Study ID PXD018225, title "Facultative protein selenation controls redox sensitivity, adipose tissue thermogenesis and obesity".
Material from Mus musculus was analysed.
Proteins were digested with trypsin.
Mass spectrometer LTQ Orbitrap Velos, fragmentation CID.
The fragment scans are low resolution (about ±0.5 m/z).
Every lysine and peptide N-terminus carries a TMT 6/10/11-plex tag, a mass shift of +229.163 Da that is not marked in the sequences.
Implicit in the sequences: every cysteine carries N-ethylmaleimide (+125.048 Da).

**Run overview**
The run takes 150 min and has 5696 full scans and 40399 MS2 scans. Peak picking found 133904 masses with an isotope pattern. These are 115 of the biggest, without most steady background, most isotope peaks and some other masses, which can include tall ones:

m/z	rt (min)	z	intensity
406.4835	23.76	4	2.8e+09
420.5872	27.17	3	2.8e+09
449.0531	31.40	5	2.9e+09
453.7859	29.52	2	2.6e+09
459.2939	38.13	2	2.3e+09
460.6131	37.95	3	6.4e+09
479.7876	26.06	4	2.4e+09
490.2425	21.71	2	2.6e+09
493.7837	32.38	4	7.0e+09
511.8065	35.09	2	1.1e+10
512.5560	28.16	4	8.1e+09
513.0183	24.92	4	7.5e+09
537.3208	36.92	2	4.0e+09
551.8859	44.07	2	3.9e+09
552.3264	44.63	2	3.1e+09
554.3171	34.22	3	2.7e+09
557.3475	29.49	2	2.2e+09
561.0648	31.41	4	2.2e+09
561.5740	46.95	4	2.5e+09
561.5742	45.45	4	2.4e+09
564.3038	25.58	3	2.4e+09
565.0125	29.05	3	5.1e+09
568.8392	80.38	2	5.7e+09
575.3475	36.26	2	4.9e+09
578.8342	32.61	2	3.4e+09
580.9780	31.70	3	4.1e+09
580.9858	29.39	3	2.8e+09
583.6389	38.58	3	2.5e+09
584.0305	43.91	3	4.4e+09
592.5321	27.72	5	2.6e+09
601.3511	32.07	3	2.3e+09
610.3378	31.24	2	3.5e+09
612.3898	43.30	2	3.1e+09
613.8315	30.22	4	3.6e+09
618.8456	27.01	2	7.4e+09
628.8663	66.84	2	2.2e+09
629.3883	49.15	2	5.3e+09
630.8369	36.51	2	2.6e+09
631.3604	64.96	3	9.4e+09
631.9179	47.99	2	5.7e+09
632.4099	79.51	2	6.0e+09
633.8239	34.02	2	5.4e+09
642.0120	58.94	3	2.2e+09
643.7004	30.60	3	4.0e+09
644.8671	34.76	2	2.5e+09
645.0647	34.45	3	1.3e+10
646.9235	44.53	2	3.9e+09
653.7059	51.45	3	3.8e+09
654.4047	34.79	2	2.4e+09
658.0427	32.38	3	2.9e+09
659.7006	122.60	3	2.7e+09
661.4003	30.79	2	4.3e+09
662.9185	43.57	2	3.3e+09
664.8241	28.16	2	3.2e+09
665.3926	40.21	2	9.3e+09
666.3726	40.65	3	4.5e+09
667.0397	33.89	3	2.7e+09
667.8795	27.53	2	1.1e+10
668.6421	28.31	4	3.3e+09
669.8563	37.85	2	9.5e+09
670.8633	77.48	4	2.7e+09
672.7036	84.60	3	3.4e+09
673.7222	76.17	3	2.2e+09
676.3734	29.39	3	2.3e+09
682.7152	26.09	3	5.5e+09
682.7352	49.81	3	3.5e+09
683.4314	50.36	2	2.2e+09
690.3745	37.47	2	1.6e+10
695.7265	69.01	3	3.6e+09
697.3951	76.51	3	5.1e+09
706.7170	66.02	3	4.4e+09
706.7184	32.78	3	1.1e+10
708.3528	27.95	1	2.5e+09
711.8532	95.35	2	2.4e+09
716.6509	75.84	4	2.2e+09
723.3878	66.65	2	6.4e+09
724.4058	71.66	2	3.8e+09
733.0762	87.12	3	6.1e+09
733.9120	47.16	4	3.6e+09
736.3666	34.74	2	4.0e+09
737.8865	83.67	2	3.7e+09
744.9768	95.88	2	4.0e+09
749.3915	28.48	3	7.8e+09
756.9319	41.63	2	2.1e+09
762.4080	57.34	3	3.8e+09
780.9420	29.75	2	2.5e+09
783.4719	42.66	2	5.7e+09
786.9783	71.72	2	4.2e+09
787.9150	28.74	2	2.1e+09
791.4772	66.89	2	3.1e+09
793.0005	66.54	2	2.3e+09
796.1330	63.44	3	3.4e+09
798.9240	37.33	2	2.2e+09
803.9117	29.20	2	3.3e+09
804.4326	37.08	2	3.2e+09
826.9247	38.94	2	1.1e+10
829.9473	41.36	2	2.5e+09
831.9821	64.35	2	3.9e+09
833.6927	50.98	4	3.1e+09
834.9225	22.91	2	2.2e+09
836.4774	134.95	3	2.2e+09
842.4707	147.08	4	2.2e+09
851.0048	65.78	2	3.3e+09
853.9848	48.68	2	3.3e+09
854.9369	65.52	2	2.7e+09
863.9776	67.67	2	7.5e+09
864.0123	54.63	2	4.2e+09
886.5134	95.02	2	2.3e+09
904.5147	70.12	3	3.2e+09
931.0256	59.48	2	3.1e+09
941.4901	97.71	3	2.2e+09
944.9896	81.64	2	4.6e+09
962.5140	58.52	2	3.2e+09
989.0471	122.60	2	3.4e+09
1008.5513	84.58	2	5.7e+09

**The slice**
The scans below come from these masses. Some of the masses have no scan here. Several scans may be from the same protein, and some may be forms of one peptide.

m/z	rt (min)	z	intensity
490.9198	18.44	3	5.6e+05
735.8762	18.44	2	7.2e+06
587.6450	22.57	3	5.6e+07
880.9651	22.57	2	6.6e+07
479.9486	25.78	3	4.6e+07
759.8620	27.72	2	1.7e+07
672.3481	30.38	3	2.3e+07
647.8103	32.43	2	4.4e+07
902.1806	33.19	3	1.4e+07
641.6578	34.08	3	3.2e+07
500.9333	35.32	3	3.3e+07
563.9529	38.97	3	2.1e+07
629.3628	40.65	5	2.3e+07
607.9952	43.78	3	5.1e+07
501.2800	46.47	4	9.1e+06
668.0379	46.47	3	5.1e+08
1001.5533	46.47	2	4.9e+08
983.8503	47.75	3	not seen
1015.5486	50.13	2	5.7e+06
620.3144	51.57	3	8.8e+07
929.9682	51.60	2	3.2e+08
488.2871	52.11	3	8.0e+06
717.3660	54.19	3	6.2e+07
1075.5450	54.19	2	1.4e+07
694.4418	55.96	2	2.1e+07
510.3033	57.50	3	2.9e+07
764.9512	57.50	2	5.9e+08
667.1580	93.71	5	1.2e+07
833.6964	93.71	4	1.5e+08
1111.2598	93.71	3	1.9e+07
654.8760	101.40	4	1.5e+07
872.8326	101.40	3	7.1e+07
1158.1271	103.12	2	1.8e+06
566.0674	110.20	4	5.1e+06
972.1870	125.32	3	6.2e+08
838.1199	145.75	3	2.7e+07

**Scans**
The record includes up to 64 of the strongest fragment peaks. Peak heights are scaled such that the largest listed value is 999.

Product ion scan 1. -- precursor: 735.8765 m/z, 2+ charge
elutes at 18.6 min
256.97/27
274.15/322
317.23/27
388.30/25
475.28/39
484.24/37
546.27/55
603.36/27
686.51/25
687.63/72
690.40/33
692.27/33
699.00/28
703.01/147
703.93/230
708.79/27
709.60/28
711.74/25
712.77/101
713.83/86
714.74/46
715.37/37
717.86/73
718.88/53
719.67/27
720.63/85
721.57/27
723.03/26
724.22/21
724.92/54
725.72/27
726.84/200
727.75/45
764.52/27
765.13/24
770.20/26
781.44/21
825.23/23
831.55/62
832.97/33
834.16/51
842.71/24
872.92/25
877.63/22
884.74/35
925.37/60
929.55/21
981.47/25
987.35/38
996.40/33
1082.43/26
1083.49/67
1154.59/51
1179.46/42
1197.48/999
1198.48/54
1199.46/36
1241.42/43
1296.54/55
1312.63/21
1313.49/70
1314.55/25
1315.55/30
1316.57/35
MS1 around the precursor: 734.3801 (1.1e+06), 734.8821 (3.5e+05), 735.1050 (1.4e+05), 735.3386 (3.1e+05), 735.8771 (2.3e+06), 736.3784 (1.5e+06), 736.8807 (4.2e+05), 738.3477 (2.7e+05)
Leading candidate: SASAGSGSFTDVR
Confidence: secure
Also possible: -
Peak assignments:
274.15 → y2
317.23 → b1
388.30 → b2
475.28 → b3
546.27 → b4
603.36 → b5
690.40 → b6
726.84 → precursor-H2O^2+
781.44 → y7
925.37 → y9
981.47 → b9
996.40 → y10
1082.43 → b10
1083.49 → y11
1154.59 → y12
1179.46 → b11-H2O
1197.48 → b11
1198.48 → b11 M+1
1296.54 → b12

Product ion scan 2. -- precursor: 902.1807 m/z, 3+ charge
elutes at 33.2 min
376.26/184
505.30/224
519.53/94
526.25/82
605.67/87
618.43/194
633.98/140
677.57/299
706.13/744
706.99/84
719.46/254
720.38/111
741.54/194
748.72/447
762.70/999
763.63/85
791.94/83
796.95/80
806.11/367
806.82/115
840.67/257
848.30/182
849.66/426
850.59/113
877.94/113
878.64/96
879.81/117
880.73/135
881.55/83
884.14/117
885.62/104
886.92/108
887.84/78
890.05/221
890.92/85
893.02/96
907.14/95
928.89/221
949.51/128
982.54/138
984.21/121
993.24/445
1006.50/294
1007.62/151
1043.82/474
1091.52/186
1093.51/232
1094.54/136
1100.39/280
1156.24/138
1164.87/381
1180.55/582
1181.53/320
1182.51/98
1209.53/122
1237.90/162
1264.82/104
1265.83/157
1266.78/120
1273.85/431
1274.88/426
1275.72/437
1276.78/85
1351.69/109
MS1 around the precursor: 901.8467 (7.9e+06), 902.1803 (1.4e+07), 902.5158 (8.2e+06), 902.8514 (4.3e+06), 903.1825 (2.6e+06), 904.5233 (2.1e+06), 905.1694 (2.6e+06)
Leading candidate: GPKPGGLGSGSGISSGTETLEK selected as M+1
Confidence: secure
Also possible: -
Peak assignments:
376.26 → y1
505.30 → y2
618.43 → y3
633.98 → b10^2+
677.57 → b11^2+
706.13 → b12^2+
719.46 → y4
720.38 → y4 M+1
741.54 → b3
762.70 → b13^2+
796.95 → b14-H2O^2+
806.11 → b14^2+
840.67 → b15-H2O^2+
849.66 → b15^2+
877.94 → b16^2+
949.51 → y6
984.21 → b18-H2O^2+
993.24 → b18^2+
1006.50 → y7
1007.62 → y7 M+1
1043.82 → b19^2+
1093.51 → y8
1094.54 → y8 M+1
1100.39 → b20^2+
1164.87 → b21^2+
1180.55 → y9
1181.53 → y9 M+1
1275.72 → y10-H2O
1276.78 → y10-H2O M+1

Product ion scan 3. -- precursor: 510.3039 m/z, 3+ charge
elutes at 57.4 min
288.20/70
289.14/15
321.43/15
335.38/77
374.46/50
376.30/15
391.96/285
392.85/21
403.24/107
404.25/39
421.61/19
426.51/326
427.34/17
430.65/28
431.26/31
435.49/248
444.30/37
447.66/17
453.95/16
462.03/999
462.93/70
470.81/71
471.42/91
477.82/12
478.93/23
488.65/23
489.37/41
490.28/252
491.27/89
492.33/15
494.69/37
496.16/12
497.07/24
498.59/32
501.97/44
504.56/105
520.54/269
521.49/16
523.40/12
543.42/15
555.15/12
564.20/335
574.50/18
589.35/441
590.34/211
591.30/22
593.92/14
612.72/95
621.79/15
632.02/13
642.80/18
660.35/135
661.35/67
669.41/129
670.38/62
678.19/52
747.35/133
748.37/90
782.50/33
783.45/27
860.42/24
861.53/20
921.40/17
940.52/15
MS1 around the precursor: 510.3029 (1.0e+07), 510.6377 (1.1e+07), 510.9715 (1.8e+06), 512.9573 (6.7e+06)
Leading candidate: TLPQLSAVSDIR
Confidence: secure
Also possible: -
Peak assignments:
288.20 → y2
391.96 → b5^2+
403.24 → y3
404.25 → y3 M+1
426.51 → b6-H2O^2+
430.65 → y8^2+
435.49 → b6^2+
444.30 → b2
462.03 → b7-H2O^2+
470.81 → b7^2+
490.28 → y4
491.27 → y4 M+1
494.69 → y9^2+
504.56 → precursor-H2O^3+
520.54 → b8^2+
564.20 → b9^2+
589.35 → y5
590.34 → y5 M+1
660.35 → y6
661.35 → y6 M+1
669.41 → b4
670.38 → b4 M+1
747.35 → y7
782.50 → b5
860.42 → y8
940.52 → b7

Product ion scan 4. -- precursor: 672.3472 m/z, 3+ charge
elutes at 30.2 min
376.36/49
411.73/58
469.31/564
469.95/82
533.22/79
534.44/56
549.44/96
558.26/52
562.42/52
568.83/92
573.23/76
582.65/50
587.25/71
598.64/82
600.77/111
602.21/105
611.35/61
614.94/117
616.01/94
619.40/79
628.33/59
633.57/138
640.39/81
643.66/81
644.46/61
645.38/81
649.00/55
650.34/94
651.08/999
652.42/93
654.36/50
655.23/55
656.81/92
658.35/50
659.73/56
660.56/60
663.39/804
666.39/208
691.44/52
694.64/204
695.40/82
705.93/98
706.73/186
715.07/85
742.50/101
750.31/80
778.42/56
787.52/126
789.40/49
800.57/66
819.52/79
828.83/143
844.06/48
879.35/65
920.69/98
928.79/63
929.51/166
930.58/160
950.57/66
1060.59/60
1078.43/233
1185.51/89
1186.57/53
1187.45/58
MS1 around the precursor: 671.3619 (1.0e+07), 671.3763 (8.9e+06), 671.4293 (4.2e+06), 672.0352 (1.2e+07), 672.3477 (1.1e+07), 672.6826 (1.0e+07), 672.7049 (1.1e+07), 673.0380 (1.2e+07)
Leading candidate: RELPPDQAEYCIAR
Confidence: secure
Also possible: -
Peak assignments:
411.73 → b5^2+
469.31 → b6^2+
533.22 → b7^2+
568.83 → b8^2+
587.25 → y4
611.35 → b3-NH3
628.33 → b3
633.57 → b9^2+
666.39 → precursor-H2O^3+
694.64 → y11^2+
705.93 → b10-H2O^2+
715.07 → b10^2+
750.31 → y5
828.83 → b11^2+
879.35 → y6
950.57 → y7
1078.43 → y8

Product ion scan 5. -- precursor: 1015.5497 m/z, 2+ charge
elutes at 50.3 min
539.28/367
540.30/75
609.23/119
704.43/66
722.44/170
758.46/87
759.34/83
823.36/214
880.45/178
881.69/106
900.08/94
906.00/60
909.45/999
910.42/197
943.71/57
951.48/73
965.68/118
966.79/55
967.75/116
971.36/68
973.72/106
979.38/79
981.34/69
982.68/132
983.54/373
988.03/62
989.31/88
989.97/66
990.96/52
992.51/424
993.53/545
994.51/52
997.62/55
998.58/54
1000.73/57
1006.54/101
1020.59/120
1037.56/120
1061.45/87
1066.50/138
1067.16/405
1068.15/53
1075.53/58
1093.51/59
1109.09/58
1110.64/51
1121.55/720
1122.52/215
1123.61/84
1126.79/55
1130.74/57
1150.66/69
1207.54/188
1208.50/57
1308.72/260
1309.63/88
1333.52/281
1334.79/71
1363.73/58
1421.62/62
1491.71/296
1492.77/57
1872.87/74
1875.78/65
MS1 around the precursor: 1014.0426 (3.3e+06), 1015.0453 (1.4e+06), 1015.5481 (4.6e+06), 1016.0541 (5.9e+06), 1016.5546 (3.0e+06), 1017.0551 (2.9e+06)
Leading candidate: S[Formyl]YTITGLQPGTDYK
Confidence: uncertain
Also possible: SYT[Formyl]ITGLQPGTDYK, outside chance
Same sequence; the site is what is uncertain.
Peak assignments (best match):
539.28 → y2
540.30 → y2 M+1
609.23 → b3
704.43 → b4-H2O
722.44 → b4
823.36 → b5
880.45 → b6
909.45 → y6
910.42 → y6 M+1
993.53 → b7
994.51 → b7 M+1
1006.54 → precursor-H2O^2+
1037.56 → y7
1093.51 → a8
1121.55 → b8
1122.52 → b8 M+1
1150.66 → y8
1207.54 → y9
1208.50 → y9 M+1
1308.72 → y10
1309.63 → y10 M+1
1421.62 → y11
1491.71 → b12
1492.77 → b12 M+1

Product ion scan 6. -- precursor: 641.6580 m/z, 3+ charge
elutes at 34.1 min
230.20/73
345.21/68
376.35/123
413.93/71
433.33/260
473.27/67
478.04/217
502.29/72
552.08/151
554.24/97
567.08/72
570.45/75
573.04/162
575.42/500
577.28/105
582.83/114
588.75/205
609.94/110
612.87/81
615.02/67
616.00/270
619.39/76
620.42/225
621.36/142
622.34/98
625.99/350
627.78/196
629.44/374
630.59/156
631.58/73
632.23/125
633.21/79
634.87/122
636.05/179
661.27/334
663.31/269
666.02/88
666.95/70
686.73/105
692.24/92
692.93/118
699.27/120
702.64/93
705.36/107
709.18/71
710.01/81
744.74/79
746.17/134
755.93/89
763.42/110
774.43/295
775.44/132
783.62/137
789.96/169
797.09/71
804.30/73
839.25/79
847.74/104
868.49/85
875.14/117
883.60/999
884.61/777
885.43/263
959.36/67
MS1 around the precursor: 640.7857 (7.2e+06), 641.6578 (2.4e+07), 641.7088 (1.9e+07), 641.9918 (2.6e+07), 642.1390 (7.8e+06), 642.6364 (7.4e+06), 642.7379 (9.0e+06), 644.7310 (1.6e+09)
Leading candidate: DRQYCELCGK
Confidence: secure
Also possible: -
Peak assignments:
345.21 → b1
376.35 → y1
433.33 → y2
473.27 → a2
575.42 → b6^2+
629.44 → b3
630.59 → b3 M+1
632.23 → b7^2+
636.05 → precursor-H2O^3+
661.27 → y3
746.17 → b8^2+
774.43 → y4 or b9^2+
789.96 → y9^2+

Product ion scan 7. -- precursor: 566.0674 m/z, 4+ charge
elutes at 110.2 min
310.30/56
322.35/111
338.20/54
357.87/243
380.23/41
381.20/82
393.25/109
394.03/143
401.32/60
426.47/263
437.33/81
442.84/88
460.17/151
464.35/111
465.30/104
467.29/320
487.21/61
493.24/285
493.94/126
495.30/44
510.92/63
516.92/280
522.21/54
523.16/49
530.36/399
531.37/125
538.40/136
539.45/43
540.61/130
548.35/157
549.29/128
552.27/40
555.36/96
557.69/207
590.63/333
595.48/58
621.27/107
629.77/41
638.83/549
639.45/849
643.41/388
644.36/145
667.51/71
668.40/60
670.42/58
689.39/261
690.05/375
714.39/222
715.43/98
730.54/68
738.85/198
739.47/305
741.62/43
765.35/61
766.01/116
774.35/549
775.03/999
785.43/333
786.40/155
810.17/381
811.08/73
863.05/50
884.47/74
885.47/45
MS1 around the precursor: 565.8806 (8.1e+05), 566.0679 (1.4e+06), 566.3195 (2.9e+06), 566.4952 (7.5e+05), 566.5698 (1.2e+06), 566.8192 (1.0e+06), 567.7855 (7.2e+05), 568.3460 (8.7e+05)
Leading candidate: WNLAAVTPHDFIEHILR
Confidence: secure
Also possible: -
Peak assignments:
401.32 → y3
426.47 → y10^3+
460.17 → y11^3+
464.35 → y7^2+
493.24 → y12^3+ or b7^2+
516.92 → y13^3+
530.36 → b2
531.37 → b2 M+1
538.40 → y4
539.45 → y4 M+1
540.61 → y14^3+
590.63 → y9^2+
621.27 → b14^3+
638.83 → y10^2+
643.41 → b3
644.36 → b3 M+1
667.51 → y5
689.39 → y11^2+
714.39 → b4
715.43 → b4 M+1
738.85 → y12^2+
741.62 → b11^2+
774.35 → y13^2+
785.43 → b5
786.40 → b5 M+1
810.17 → y14^2+
884.47 → b6
885.47 → b6 M+1

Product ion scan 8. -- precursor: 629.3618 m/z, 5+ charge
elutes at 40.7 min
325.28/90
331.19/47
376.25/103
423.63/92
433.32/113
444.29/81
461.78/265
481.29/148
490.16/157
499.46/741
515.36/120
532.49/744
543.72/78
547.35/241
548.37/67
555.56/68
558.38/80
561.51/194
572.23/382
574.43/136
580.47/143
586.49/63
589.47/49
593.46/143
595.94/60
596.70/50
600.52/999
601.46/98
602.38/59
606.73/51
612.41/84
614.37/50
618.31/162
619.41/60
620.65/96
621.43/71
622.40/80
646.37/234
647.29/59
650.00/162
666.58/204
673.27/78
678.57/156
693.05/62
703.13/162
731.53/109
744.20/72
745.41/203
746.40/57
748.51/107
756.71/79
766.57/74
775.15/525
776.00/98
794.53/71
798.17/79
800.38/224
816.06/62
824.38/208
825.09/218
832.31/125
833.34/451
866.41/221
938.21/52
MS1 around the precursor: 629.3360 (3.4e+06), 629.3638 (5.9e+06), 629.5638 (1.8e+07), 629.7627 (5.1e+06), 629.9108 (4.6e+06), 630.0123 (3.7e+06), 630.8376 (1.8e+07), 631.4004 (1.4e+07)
Leading candidate: unassigned

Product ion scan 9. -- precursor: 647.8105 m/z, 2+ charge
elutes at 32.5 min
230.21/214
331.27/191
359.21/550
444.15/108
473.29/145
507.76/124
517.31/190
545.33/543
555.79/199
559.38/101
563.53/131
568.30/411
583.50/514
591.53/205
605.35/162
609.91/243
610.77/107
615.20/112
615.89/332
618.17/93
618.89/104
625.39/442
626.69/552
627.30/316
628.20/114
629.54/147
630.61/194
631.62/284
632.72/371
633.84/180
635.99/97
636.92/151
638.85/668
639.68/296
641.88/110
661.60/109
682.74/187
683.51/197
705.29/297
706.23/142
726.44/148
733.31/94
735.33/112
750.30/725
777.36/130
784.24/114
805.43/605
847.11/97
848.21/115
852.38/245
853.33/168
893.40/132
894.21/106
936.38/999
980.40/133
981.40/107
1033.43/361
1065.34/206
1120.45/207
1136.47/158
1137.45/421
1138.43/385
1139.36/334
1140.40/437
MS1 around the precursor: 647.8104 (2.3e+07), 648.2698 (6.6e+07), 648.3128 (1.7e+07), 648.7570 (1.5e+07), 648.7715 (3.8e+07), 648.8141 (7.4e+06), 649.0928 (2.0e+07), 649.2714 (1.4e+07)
Leading candidate: EWPYCSR
Confidence: secure
Also possible: -
Peak assignments:
331.27 → a1
359.21 → b1
517.31 → a2
545.33 → b2
638.85 → precursor-H2O^2+
733.31 → y5-NH3
750.30 → y5
777.36 → a4
805.43 → b4
936.38 → y6
1033.43 → b5
1120.45 → b6

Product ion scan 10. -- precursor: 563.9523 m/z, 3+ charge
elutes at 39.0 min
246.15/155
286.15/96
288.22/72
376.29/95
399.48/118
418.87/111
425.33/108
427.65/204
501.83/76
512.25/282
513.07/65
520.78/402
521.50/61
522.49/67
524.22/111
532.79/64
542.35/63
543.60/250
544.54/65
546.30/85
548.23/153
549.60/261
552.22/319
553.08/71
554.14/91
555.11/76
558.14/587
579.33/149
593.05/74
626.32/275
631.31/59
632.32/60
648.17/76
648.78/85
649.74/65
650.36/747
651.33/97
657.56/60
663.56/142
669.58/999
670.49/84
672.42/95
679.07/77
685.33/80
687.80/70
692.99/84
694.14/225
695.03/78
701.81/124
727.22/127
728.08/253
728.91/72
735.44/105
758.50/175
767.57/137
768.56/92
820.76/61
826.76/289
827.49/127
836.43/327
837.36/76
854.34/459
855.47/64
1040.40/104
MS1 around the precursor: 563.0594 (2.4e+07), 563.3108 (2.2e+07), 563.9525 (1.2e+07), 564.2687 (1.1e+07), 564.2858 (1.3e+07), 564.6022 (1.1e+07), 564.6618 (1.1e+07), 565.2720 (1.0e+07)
Leading candidate: TFTAWCNSHLR
Confidence: secure
Also possible: -
Peak assignments:
288.22 → y2
418.87 → b5^2+ or y6-H2O^2+
425.33 → y3
427.65 → y6^2+
512.25 → y4
513.07 → y4 M+1
520.78 → y7^2+
532.79 → b6^2+
558.14 → precursor-H2O^3+
579.33 → b3
626.32 → y5
632.32 → b4-H2O
650.36 → b4
651.33 → b4 M+1
692.99 → b9-H2O^2+
701.81 → b9^2+
758.50 → b10^2+
836.43 → b5
854.34 → y6
855.47 → y6 M+1
1040.40 → y7

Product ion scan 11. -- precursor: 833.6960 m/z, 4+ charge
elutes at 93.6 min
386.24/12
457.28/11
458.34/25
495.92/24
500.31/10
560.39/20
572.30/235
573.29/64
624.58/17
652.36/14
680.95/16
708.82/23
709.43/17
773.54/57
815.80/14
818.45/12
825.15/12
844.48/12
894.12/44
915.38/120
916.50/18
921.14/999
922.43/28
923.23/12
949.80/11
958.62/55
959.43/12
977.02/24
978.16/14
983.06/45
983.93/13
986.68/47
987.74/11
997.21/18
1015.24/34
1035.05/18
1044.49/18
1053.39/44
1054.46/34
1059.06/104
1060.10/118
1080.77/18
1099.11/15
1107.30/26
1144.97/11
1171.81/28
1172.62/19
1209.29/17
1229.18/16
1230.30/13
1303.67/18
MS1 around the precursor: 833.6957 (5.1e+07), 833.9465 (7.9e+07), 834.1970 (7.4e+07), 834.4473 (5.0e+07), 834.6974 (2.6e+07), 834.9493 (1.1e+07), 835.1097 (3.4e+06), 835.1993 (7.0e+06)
Leading candidate: LNDFRDEQIGQLQELMQEATKPNR
Confidence: secure
Also possible: -
Peak assignments:
458.34 → y6^2+
495.92 → b6^2+
572.30 → b3
573.29 → b3 M+1
708.82 → y10^2+
915.38 → y6
916.50 → y6 M+1
921.14 → y21^3+
983.06 → b21^3+
986.68 → y15^2+
1053.39 → b23^3+
1107.30 → y17^2+
1171.81 → y18^2+

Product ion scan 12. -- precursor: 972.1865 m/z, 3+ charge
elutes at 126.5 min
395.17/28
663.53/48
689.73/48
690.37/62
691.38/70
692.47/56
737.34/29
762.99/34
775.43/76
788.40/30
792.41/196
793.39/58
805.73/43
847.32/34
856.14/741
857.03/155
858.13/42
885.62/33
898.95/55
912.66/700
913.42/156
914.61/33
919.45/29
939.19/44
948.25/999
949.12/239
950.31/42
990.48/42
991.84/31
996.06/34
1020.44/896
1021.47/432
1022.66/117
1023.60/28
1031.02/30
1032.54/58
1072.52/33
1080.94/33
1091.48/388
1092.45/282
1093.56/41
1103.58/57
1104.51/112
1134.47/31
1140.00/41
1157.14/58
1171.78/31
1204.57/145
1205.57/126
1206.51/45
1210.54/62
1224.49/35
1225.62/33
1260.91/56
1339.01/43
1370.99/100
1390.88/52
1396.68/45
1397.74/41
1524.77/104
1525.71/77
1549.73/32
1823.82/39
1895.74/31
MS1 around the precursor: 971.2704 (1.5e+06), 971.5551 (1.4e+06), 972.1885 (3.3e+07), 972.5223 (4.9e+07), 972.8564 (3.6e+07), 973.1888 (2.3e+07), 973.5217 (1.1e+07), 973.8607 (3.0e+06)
Leading candidate: FSQVTPTSFTAQWIAPSVQLTGYR
Confidence: secure
Also possible: -
Peak assignments:
395.17 → y3
691.38 → b4
737.34 → y6
762.99 → b12^2+
775.43 → b5-NH3
792.41 → b5
793.39 → b5 M+1
856.14 → b13^2+
912.66 → b14^2+
919.45 → y16^2+
948.25 → b15^2+
990.48 → b7
1020.44 → y9
1021.47 → y9 M+1
1031.02 → b17-H2O^2+
1091.48 → y10
1092.45 → y10 M+1
1103.58 → y20-H2O^2+
1104.51 → y20-NH3^2+
1204.57 → y11
1205.57 → y11 M+1
1224.49 → b9
1225.62 → b9 M+1
1370.99 → b23^2+
1396.68 → b11
1397.74 → b11 M+1
1524.77 → b12
1525.71 → b12 M+1
1823.82 → b14

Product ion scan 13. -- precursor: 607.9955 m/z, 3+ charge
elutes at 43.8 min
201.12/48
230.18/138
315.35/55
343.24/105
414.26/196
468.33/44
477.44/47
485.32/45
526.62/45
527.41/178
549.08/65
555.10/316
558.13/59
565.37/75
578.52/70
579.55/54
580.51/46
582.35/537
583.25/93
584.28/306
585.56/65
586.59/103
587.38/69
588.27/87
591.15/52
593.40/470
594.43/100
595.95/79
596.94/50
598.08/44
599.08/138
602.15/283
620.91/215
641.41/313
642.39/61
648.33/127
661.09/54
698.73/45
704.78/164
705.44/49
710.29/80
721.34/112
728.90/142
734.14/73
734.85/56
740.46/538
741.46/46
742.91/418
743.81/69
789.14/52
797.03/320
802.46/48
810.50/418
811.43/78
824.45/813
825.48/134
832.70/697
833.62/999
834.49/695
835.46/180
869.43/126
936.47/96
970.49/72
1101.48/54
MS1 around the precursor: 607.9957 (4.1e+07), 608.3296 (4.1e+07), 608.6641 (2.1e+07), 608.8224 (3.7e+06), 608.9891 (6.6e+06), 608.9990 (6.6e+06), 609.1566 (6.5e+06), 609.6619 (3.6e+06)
Leading candidate: LALGGCTNRPFYR
Confidence: secure
Also possible: -
Peak assignments:
343.24 → b1
414.26 → b2
485.32 → y3
527.41 → b3
582.35 → y4
583.25 → y4 M+1
584.28 → b4
602.15 → precursor-H2O^3+
620.91 → b9^2+
641.41 → b5
642.39 → b5 M+1
648.33 → y10^2+
704.78 → y11^2+
721.34 → y5-NH3
740.46 → y12^2+
742.91 → b11^2+
824.45 → b12^2+
869.43 → b6
936.47 → y7-NH3
970.49 → b7

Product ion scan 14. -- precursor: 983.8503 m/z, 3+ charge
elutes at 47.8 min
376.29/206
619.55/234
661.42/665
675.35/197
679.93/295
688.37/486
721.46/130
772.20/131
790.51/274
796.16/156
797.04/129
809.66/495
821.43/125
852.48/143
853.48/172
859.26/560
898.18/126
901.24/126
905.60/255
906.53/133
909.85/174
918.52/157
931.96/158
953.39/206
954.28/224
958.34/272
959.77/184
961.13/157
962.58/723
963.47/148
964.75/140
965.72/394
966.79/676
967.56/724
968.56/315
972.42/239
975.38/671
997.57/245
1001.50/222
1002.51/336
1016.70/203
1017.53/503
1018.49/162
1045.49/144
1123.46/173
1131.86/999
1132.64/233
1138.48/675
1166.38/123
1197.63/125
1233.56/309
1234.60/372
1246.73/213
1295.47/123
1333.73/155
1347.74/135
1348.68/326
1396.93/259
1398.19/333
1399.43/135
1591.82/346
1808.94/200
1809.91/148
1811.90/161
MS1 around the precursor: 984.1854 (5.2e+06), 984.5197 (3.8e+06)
Leading candidate: TEIDKPSQ[Deamidated]MQVTDVQDNSISVR
Confidence: probable
Also possible: -
Peak assignments:
675.35 → y6
679.93 → b8^2+
688.37 → b4
790.51 → y7
809.66 → b10^2+
859.26 → b11^2+
909.85 → b12^2+
918.52 → y8
953.39 → y17^2+
966.79 → b13^2+
1016.70 → b14^2+
1017.53 → y9
1018.49 → y9 M+1
1045.49 → b5
1131.86 → y18^2+
1138.48 → b16^2+
1233.56 → y11
1295.47 → b19^2+
1591.82 → y14

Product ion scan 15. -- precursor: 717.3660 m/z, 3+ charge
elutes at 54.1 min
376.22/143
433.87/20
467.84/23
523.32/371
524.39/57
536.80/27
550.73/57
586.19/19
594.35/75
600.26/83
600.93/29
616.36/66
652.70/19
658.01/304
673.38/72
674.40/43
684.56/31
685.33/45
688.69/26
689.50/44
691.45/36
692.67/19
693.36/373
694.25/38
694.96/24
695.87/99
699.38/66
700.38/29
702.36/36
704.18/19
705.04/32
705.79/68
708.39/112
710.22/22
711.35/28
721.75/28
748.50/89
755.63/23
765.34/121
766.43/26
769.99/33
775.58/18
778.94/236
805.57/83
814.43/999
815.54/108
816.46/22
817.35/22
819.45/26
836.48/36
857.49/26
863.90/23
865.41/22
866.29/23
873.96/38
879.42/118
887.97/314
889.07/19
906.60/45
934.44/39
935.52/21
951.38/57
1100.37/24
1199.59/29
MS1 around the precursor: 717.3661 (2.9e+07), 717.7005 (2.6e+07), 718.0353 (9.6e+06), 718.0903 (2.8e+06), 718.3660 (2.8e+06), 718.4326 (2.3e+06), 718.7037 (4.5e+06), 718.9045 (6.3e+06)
Leading candidate: HDAATCFVDAGNAFK
Confidence: secure
Also possible: -
Peak assignments:
376.22 → y1
523.32 → y2
524.39 → y2 M+1
550.73 → b7^2+
594.35 → y3
600.26 → b8^2+
658.01 → b9^2+
693.36 → b10^2+
708.39 → y4
721.75 → b11^2+
765.34 → y5
766.43 → y5 M+1
778.94 → b12^2+
805.57 → b13-H2O^2+
814.43 → b13^2+
819.45 → y6-NH3
836.48 → y6
887.97 → b14^2+
934.44 → y7-NH3
935.52 → y7-NH3 M+1
951.38 → y7
1100.37 → b7
1199.59 → b8

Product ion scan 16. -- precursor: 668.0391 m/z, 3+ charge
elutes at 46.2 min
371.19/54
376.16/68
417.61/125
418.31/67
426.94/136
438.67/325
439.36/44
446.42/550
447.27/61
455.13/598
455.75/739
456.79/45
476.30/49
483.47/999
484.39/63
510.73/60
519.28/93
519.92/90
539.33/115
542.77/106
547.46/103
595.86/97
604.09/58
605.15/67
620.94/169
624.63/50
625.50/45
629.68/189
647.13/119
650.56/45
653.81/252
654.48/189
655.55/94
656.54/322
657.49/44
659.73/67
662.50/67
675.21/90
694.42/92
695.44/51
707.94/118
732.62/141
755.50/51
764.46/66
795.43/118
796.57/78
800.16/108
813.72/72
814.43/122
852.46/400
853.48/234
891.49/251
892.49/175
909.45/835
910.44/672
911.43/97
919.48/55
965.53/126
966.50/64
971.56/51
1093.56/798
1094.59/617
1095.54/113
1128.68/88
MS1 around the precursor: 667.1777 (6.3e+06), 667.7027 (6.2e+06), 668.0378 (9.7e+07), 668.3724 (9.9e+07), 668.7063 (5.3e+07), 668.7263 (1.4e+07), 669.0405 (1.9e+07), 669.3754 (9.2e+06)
Leading candidate: SYTITGLQPGTDYK
Confidence: secure
Also possible: -
Peak assignments:
376.16 → y1
483.47 → b7^2+
519.28 → y7^2+
539.33 → y2
547.46 → b8^2+
654.48 → y3
655.55 → y3 M+1
675.21 → b11^2+
694.42 → b4
695.44 → b4 M+1
732.62 → b12^2+
755.50 → y4
795.43 → b5
796.57 → b5 M+1
852.46 → b6
853.48 → b6 M+1
891.49 → y6-H2O
909.45 → y6
965.53 → b7
966.50 → b7 M+1
1093.56 → b8
1094.59 → b8 M+1

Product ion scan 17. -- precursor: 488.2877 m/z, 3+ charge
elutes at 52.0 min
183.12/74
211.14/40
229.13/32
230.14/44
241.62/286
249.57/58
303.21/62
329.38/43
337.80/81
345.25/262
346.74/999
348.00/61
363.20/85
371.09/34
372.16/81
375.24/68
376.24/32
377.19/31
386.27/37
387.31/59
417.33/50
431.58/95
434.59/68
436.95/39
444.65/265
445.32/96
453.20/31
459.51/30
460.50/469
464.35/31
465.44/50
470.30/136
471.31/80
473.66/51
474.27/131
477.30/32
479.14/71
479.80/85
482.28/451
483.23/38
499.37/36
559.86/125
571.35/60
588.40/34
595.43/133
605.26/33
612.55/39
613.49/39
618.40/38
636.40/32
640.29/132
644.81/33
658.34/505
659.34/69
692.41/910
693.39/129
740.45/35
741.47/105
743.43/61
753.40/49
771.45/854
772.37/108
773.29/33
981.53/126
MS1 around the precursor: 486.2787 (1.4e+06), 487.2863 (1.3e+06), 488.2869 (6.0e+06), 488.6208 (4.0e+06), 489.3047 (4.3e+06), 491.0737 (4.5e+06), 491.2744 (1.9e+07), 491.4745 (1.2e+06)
Leading candidate: LCSIPIHGIR
Confidence: secure
Also possible: -
Peak assignments:
241.62 → y4^2+
345.25 → y3
346.74 → y6^2+
482.28 → y4
483.23 → y4 M+1
559.86 → b7^2+
571.35 → b2
588.40 → b8^2+
595.43 → y5
640.29 → b3-H2O
658.34 → b3
659.34 → b3 M+1
692.41 → y6
693.39 → y6 M+1
753.40 → b4-H2O
771.45 → b4
772.37 → b4 M+1
981.53 → b6

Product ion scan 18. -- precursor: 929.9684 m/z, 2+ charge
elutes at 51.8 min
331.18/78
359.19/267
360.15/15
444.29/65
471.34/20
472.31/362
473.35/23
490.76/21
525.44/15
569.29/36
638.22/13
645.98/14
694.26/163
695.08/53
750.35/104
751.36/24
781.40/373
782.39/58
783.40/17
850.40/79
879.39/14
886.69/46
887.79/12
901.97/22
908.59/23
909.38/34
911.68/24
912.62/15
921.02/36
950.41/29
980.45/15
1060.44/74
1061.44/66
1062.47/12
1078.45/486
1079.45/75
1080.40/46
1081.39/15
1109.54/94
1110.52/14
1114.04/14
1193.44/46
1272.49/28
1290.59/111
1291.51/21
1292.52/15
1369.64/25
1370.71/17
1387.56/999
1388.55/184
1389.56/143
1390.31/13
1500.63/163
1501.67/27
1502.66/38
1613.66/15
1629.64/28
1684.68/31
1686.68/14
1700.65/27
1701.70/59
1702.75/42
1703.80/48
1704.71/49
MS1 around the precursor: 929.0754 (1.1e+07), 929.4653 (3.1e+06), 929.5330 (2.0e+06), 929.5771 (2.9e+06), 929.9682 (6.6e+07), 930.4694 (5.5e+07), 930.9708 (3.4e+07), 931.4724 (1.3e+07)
Relative to scan 4, the neutral mass is about 156.10 Da lighter. Shared peaks include scan 4's y5, y7, y8 and y11^2+. Shifted by that mass: scan 4's b3 to 472.31 (b2 here).
Leading candidate: ELPPDQAEYCIAR
Confidence: secure
Also possible: -
Peak assignments:
331.18 → a1
359.19 → b1 or y3
444.29 → a2
472.31 → b2
473.35 → b2 M+1
694.26 → y11^2+
750.35 → y5
751.36 → y5 M+1
781.40 → b5
782.39 → b5 M+1
909.38 → b6
921.02 → precursor-H2O^2+
950.41 → y7
980.45 → b7
1060.44 → y8-H2O
1078.45 → y8
1079.45 → y8 M+1
1109.54 → b8
1110.52 → b8 M+1
1193.44 → y9
1290.59 → y10
1291.51 → y10 M+1
1369.64 → y11-H2O
1370.71 → y11-H2O M+1
1387.56 → y11
1388.55 → y11 M+1
1500.63 → b10 or y12
1684.68 → b12

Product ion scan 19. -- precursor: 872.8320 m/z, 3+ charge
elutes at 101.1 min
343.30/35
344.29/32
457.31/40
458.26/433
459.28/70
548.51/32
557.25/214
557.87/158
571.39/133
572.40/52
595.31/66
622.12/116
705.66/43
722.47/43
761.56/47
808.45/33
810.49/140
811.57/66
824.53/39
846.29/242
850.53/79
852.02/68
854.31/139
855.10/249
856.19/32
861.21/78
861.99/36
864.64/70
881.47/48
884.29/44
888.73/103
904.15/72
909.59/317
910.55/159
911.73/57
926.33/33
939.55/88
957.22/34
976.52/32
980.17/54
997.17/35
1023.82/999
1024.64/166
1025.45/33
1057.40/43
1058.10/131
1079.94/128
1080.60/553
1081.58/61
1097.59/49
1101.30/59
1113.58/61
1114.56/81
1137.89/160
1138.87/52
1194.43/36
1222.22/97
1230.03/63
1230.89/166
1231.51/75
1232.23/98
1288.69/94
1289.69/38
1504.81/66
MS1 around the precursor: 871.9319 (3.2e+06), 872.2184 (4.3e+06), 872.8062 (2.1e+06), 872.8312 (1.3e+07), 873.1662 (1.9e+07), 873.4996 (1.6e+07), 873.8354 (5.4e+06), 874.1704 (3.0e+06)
Leading candidate: LDIPAAVPPAAEEPSFLQPLRR
Confidence: probable
Also possible: -
Peak assignments:
343.30 → b1
458.26 → b2
459.28 → b2 M+1
557.25 → y9^2+
571.39 → b3
572.40 → b3 M+1
622.12 → y10^2+
810.49 → b6
811.57 → b6 M+1
854.31 → y15^2+
904.15 → y16^2+
909.59 → b7
910.55 → b7 M+1
939.55 → y17^2+
1023.82 → y19^2+
1080.60 → y20^2+
1113.58 → y9
1137.89 → y21^2+

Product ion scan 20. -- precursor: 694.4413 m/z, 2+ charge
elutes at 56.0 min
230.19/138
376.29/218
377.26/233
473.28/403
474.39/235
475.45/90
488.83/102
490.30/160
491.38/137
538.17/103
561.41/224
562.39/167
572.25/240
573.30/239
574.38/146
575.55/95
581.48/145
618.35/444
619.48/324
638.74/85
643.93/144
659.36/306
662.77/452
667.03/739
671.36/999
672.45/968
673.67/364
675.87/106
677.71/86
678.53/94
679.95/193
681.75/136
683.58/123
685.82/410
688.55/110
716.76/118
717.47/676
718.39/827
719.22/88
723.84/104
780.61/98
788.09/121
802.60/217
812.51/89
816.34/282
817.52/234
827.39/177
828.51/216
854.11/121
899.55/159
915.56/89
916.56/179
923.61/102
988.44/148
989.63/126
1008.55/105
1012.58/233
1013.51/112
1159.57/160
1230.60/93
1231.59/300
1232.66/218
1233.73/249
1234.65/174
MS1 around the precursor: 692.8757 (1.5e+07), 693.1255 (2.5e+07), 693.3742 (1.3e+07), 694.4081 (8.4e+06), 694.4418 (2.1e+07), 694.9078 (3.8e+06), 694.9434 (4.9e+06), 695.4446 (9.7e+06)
Leading candidate: FLAGVPTPK
Confidence: secure
Also possible: -
Peak assignments:
376.29 → y1
377.26 → b1
473.28 → y2
490.30 → b2
561.41 → b3
574.38 → y3
618.35 → b4
671.36 → y4
685.82 → precursor-H2O^2+
717.47 → b5
827.39 → y6
915.56 → b7
1012.58 → b8
1013.51 → b8 M+1

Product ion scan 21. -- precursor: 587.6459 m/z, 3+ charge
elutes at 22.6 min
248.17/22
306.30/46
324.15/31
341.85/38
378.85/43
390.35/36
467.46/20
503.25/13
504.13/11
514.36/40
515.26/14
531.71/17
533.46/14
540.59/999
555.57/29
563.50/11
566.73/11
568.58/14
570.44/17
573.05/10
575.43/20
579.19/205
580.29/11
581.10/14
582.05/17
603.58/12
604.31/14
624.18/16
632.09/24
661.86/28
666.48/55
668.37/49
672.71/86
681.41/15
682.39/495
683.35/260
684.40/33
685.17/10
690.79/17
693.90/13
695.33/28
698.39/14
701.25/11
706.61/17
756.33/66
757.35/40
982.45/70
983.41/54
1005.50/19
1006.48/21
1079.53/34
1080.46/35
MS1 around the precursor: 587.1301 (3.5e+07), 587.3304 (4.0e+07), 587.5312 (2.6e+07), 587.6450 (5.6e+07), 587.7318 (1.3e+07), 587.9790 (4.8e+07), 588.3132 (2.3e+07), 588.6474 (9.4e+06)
Leading candidate: GLGGPAPPEPDSGPQR
Confidence: probable
Also possible: -
Peak assignments:
378.85 → y7^2+
514.36 → b4
515.26 → b4 M+1
540.59 → y10^2+
682.39 → b6
683.35 → b6 M+1
756.33 → y7
757.35 → y7 M+1
982.45 → y9
983.41 → y9 M+1
1005.50 → b9
1079.53 → y10

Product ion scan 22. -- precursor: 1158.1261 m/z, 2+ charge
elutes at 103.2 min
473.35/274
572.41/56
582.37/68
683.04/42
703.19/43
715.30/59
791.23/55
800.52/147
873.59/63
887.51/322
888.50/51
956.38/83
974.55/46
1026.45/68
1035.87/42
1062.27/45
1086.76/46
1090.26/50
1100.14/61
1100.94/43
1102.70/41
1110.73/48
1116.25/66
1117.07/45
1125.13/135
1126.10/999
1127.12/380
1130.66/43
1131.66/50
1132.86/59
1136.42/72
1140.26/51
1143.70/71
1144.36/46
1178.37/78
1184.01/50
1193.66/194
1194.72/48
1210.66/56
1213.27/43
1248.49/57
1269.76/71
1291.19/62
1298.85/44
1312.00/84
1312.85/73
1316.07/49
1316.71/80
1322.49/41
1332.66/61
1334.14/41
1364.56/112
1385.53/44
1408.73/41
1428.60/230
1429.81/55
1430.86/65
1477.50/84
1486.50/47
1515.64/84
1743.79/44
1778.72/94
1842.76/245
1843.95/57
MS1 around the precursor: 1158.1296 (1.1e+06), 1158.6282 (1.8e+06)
Leading candidate: APLAFASPPGCM[Oxidation]VMVPK
Confidence: favoured
Also possible: APLAFASPPGCMVM[Oxidation]VPK, outside chance
Same sequence; the site is what is uncertain.
Peak assignments (best match):
473.35 → y2
572.41 → y3
582.37 → b4
800.52 → b6
887.51 → b7
888.50 → b7 M+1
1110.73 → a10
1428.60 → y10
1515.64 → y11
1743.79 → b14
1842.76 → b15
1843.95 → b15 M+1

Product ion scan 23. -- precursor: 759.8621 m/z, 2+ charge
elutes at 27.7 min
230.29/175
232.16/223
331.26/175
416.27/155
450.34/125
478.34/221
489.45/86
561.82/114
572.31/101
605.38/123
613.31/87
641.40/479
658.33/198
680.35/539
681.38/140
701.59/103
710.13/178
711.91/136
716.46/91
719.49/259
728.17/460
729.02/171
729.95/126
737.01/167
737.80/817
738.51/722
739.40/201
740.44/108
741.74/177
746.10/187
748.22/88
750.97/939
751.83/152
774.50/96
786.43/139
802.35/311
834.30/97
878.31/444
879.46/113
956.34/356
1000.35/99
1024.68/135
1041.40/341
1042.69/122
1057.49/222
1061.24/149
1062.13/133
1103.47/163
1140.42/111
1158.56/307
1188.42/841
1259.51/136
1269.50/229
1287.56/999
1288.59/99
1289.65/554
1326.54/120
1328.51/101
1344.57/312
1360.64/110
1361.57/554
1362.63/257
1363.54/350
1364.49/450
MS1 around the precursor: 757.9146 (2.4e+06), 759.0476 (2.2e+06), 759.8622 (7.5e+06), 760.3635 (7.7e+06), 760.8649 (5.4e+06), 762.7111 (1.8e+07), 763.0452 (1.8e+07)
Leading candidate: TFYSCTTEGR
Confidence: secure
Also possible: -
Peak assignments:
232.16 → y2
331.26 → b1
450.34 → a2
478.34 → b2
613.31 → a3
641.40 → b3
750.97 → precursor-H2O^2+
878.31 → y7
879.46 → y7 M+1
956.34 → b5
1041.40 → y8
1057.49 → b6
1140.42 → b7-H2O
1158.56 → b7
1188.42 → y9
1269.50 → b8-H2O
1287.56 → b8
1288.59 → b8 M+1
1326.54 → b9-H2O
1344.57 → b9

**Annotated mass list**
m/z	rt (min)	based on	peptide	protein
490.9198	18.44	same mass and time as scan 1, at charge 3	SASAGSGSFTDVR	Fn1
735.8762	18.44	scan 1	SASAGSGSFTDVR	Fn1
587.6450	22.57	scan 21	GLGGPAPPEPDSGPQR	Cnnm2
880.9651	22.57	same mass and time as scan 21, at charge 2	GLGGPAPPEPDSGPQR	Cnnm2
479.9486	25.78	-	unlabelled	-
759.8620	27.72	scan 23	TFYSCTTEGR	Fn1
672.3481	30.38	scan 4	RELPPDQAEYCIAR	Actn4 (or a close relative)
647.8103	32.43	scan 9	EWPYCSR	Stxbp3
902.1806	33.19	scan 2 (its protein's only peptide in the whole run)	GPKPGGLGSGSGISSGTETLEK selected as M+1	Otud7b (rests on one peptide)
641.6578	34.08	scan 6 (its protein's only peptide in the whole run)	DRQYCELCGK	Egln1 (rests on one peptide)
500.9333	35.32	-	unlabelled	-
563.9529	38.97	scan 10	TFTAWCNSHLR	Actn4 (or a close relative)
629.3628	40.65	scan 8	unlabelled	-
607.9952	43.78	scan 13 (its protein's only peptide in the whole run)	LALGGCTNRPFYR	Mrps16 (rests on one peptide)
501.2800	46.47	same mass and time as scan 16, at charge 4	SYTITGLQPGTDYK	Fn1
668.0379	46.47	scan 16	SYTITGLQPGTDYK	Fn1
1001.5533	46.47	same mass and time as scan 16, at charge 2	SYTITGLQPGTDYK	Fn1
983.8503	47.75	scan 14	TEIDKPSQ[Deamidated]MQVTDVQDNSISVR	Fn1
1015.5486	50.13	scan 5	S[Formyl]YTITGLQPGTDYK (site uncertain)	Fn1
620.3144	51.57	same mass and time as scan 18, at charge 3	ELPPDQAEYCIAR	Actn4 (or a close relative)
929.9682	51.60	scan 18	ELPPDQAEYCIAR	Actn4 (or a close relative)
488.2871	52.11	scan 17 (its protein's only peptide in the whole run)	LCSIPIHGIR	Impa1 (rests on one peptide)
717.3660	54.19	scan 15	HDAATCFVDAGNAFK	Napa
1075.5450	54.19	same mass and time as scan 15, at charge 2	HDAATCFVDAGNAFK	Napa
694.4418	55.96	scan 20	FLAGVPTPK	Ccnd2
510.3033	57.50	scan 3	TLPQLSAVSDIR	Dglucy
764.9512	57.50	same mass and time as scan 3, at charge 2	TLPQLSAVSDIR	Dglucy
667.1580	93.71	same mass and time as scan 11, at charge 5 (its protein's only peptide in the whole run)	LNDFRDEQIGQLQELMQEATKPNR	Sdhaf3 (rests on one peptide)
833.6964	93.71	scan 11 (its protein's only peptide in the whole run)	LNDFRDEQIGQLQELMQEATKPNR	Sdhaf3 (rests on one peptide)
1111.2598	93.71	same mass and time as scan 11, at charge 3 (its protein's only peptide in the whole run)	LNDFRDEQIGQLQELMQEATKPNR	Sdhaf3 (rests on one peptide)
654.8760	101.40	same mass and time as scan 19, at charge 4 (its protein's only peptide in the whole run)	LDIPAAVPPAAEEPSFLQPLRR	Rhbdf1 (rests on one peptide)
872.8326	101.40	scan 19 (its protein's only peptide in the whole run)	LDIPAAVPPAAEEPSFLQPLRR	Rhbdf1 (rests on one peptide)
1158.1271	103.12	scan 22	APLAFASPPGCM[Oxidation]VMVPK (site uncertain)	Dglucy
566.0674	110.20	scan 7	WNLAAVTPHDFIEHILR	Ccnd2
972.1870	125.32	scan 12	FSQVTPTSFTAQWIAPSVQLTGYR	Fn1
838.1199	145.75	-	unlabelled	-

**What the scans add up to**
- Scans 1, 5, 12, 14, 16 and 23: 5 peptides of Fibronectin (Fn1, P11276). These scans cover residues 278-290, 370-379, 1630-1651, 1820-1843 and 1957-1970 of its 2477 residues.
- Scans 3 and 22: 2 peptides of D-glutamate cyclase, mitochondrial (Dglucy, Q8BH86). These scans cover residues 72-83 and 242-258 of its 617 residues.
- Scans 4, 10 and 18: 3 peptides of Alpha-actinin-4 (Actn4, P57780). These scans cover residues 56-66 and 870-883 of its 912 residues. Each could also come from a close relative.
- Scans 7 and 20: 2 peptides of G1/S-specific cyclin-D2 (Ccnd2, P30280). These scans cover residues 86-94 and 148-164 of its 289 residues.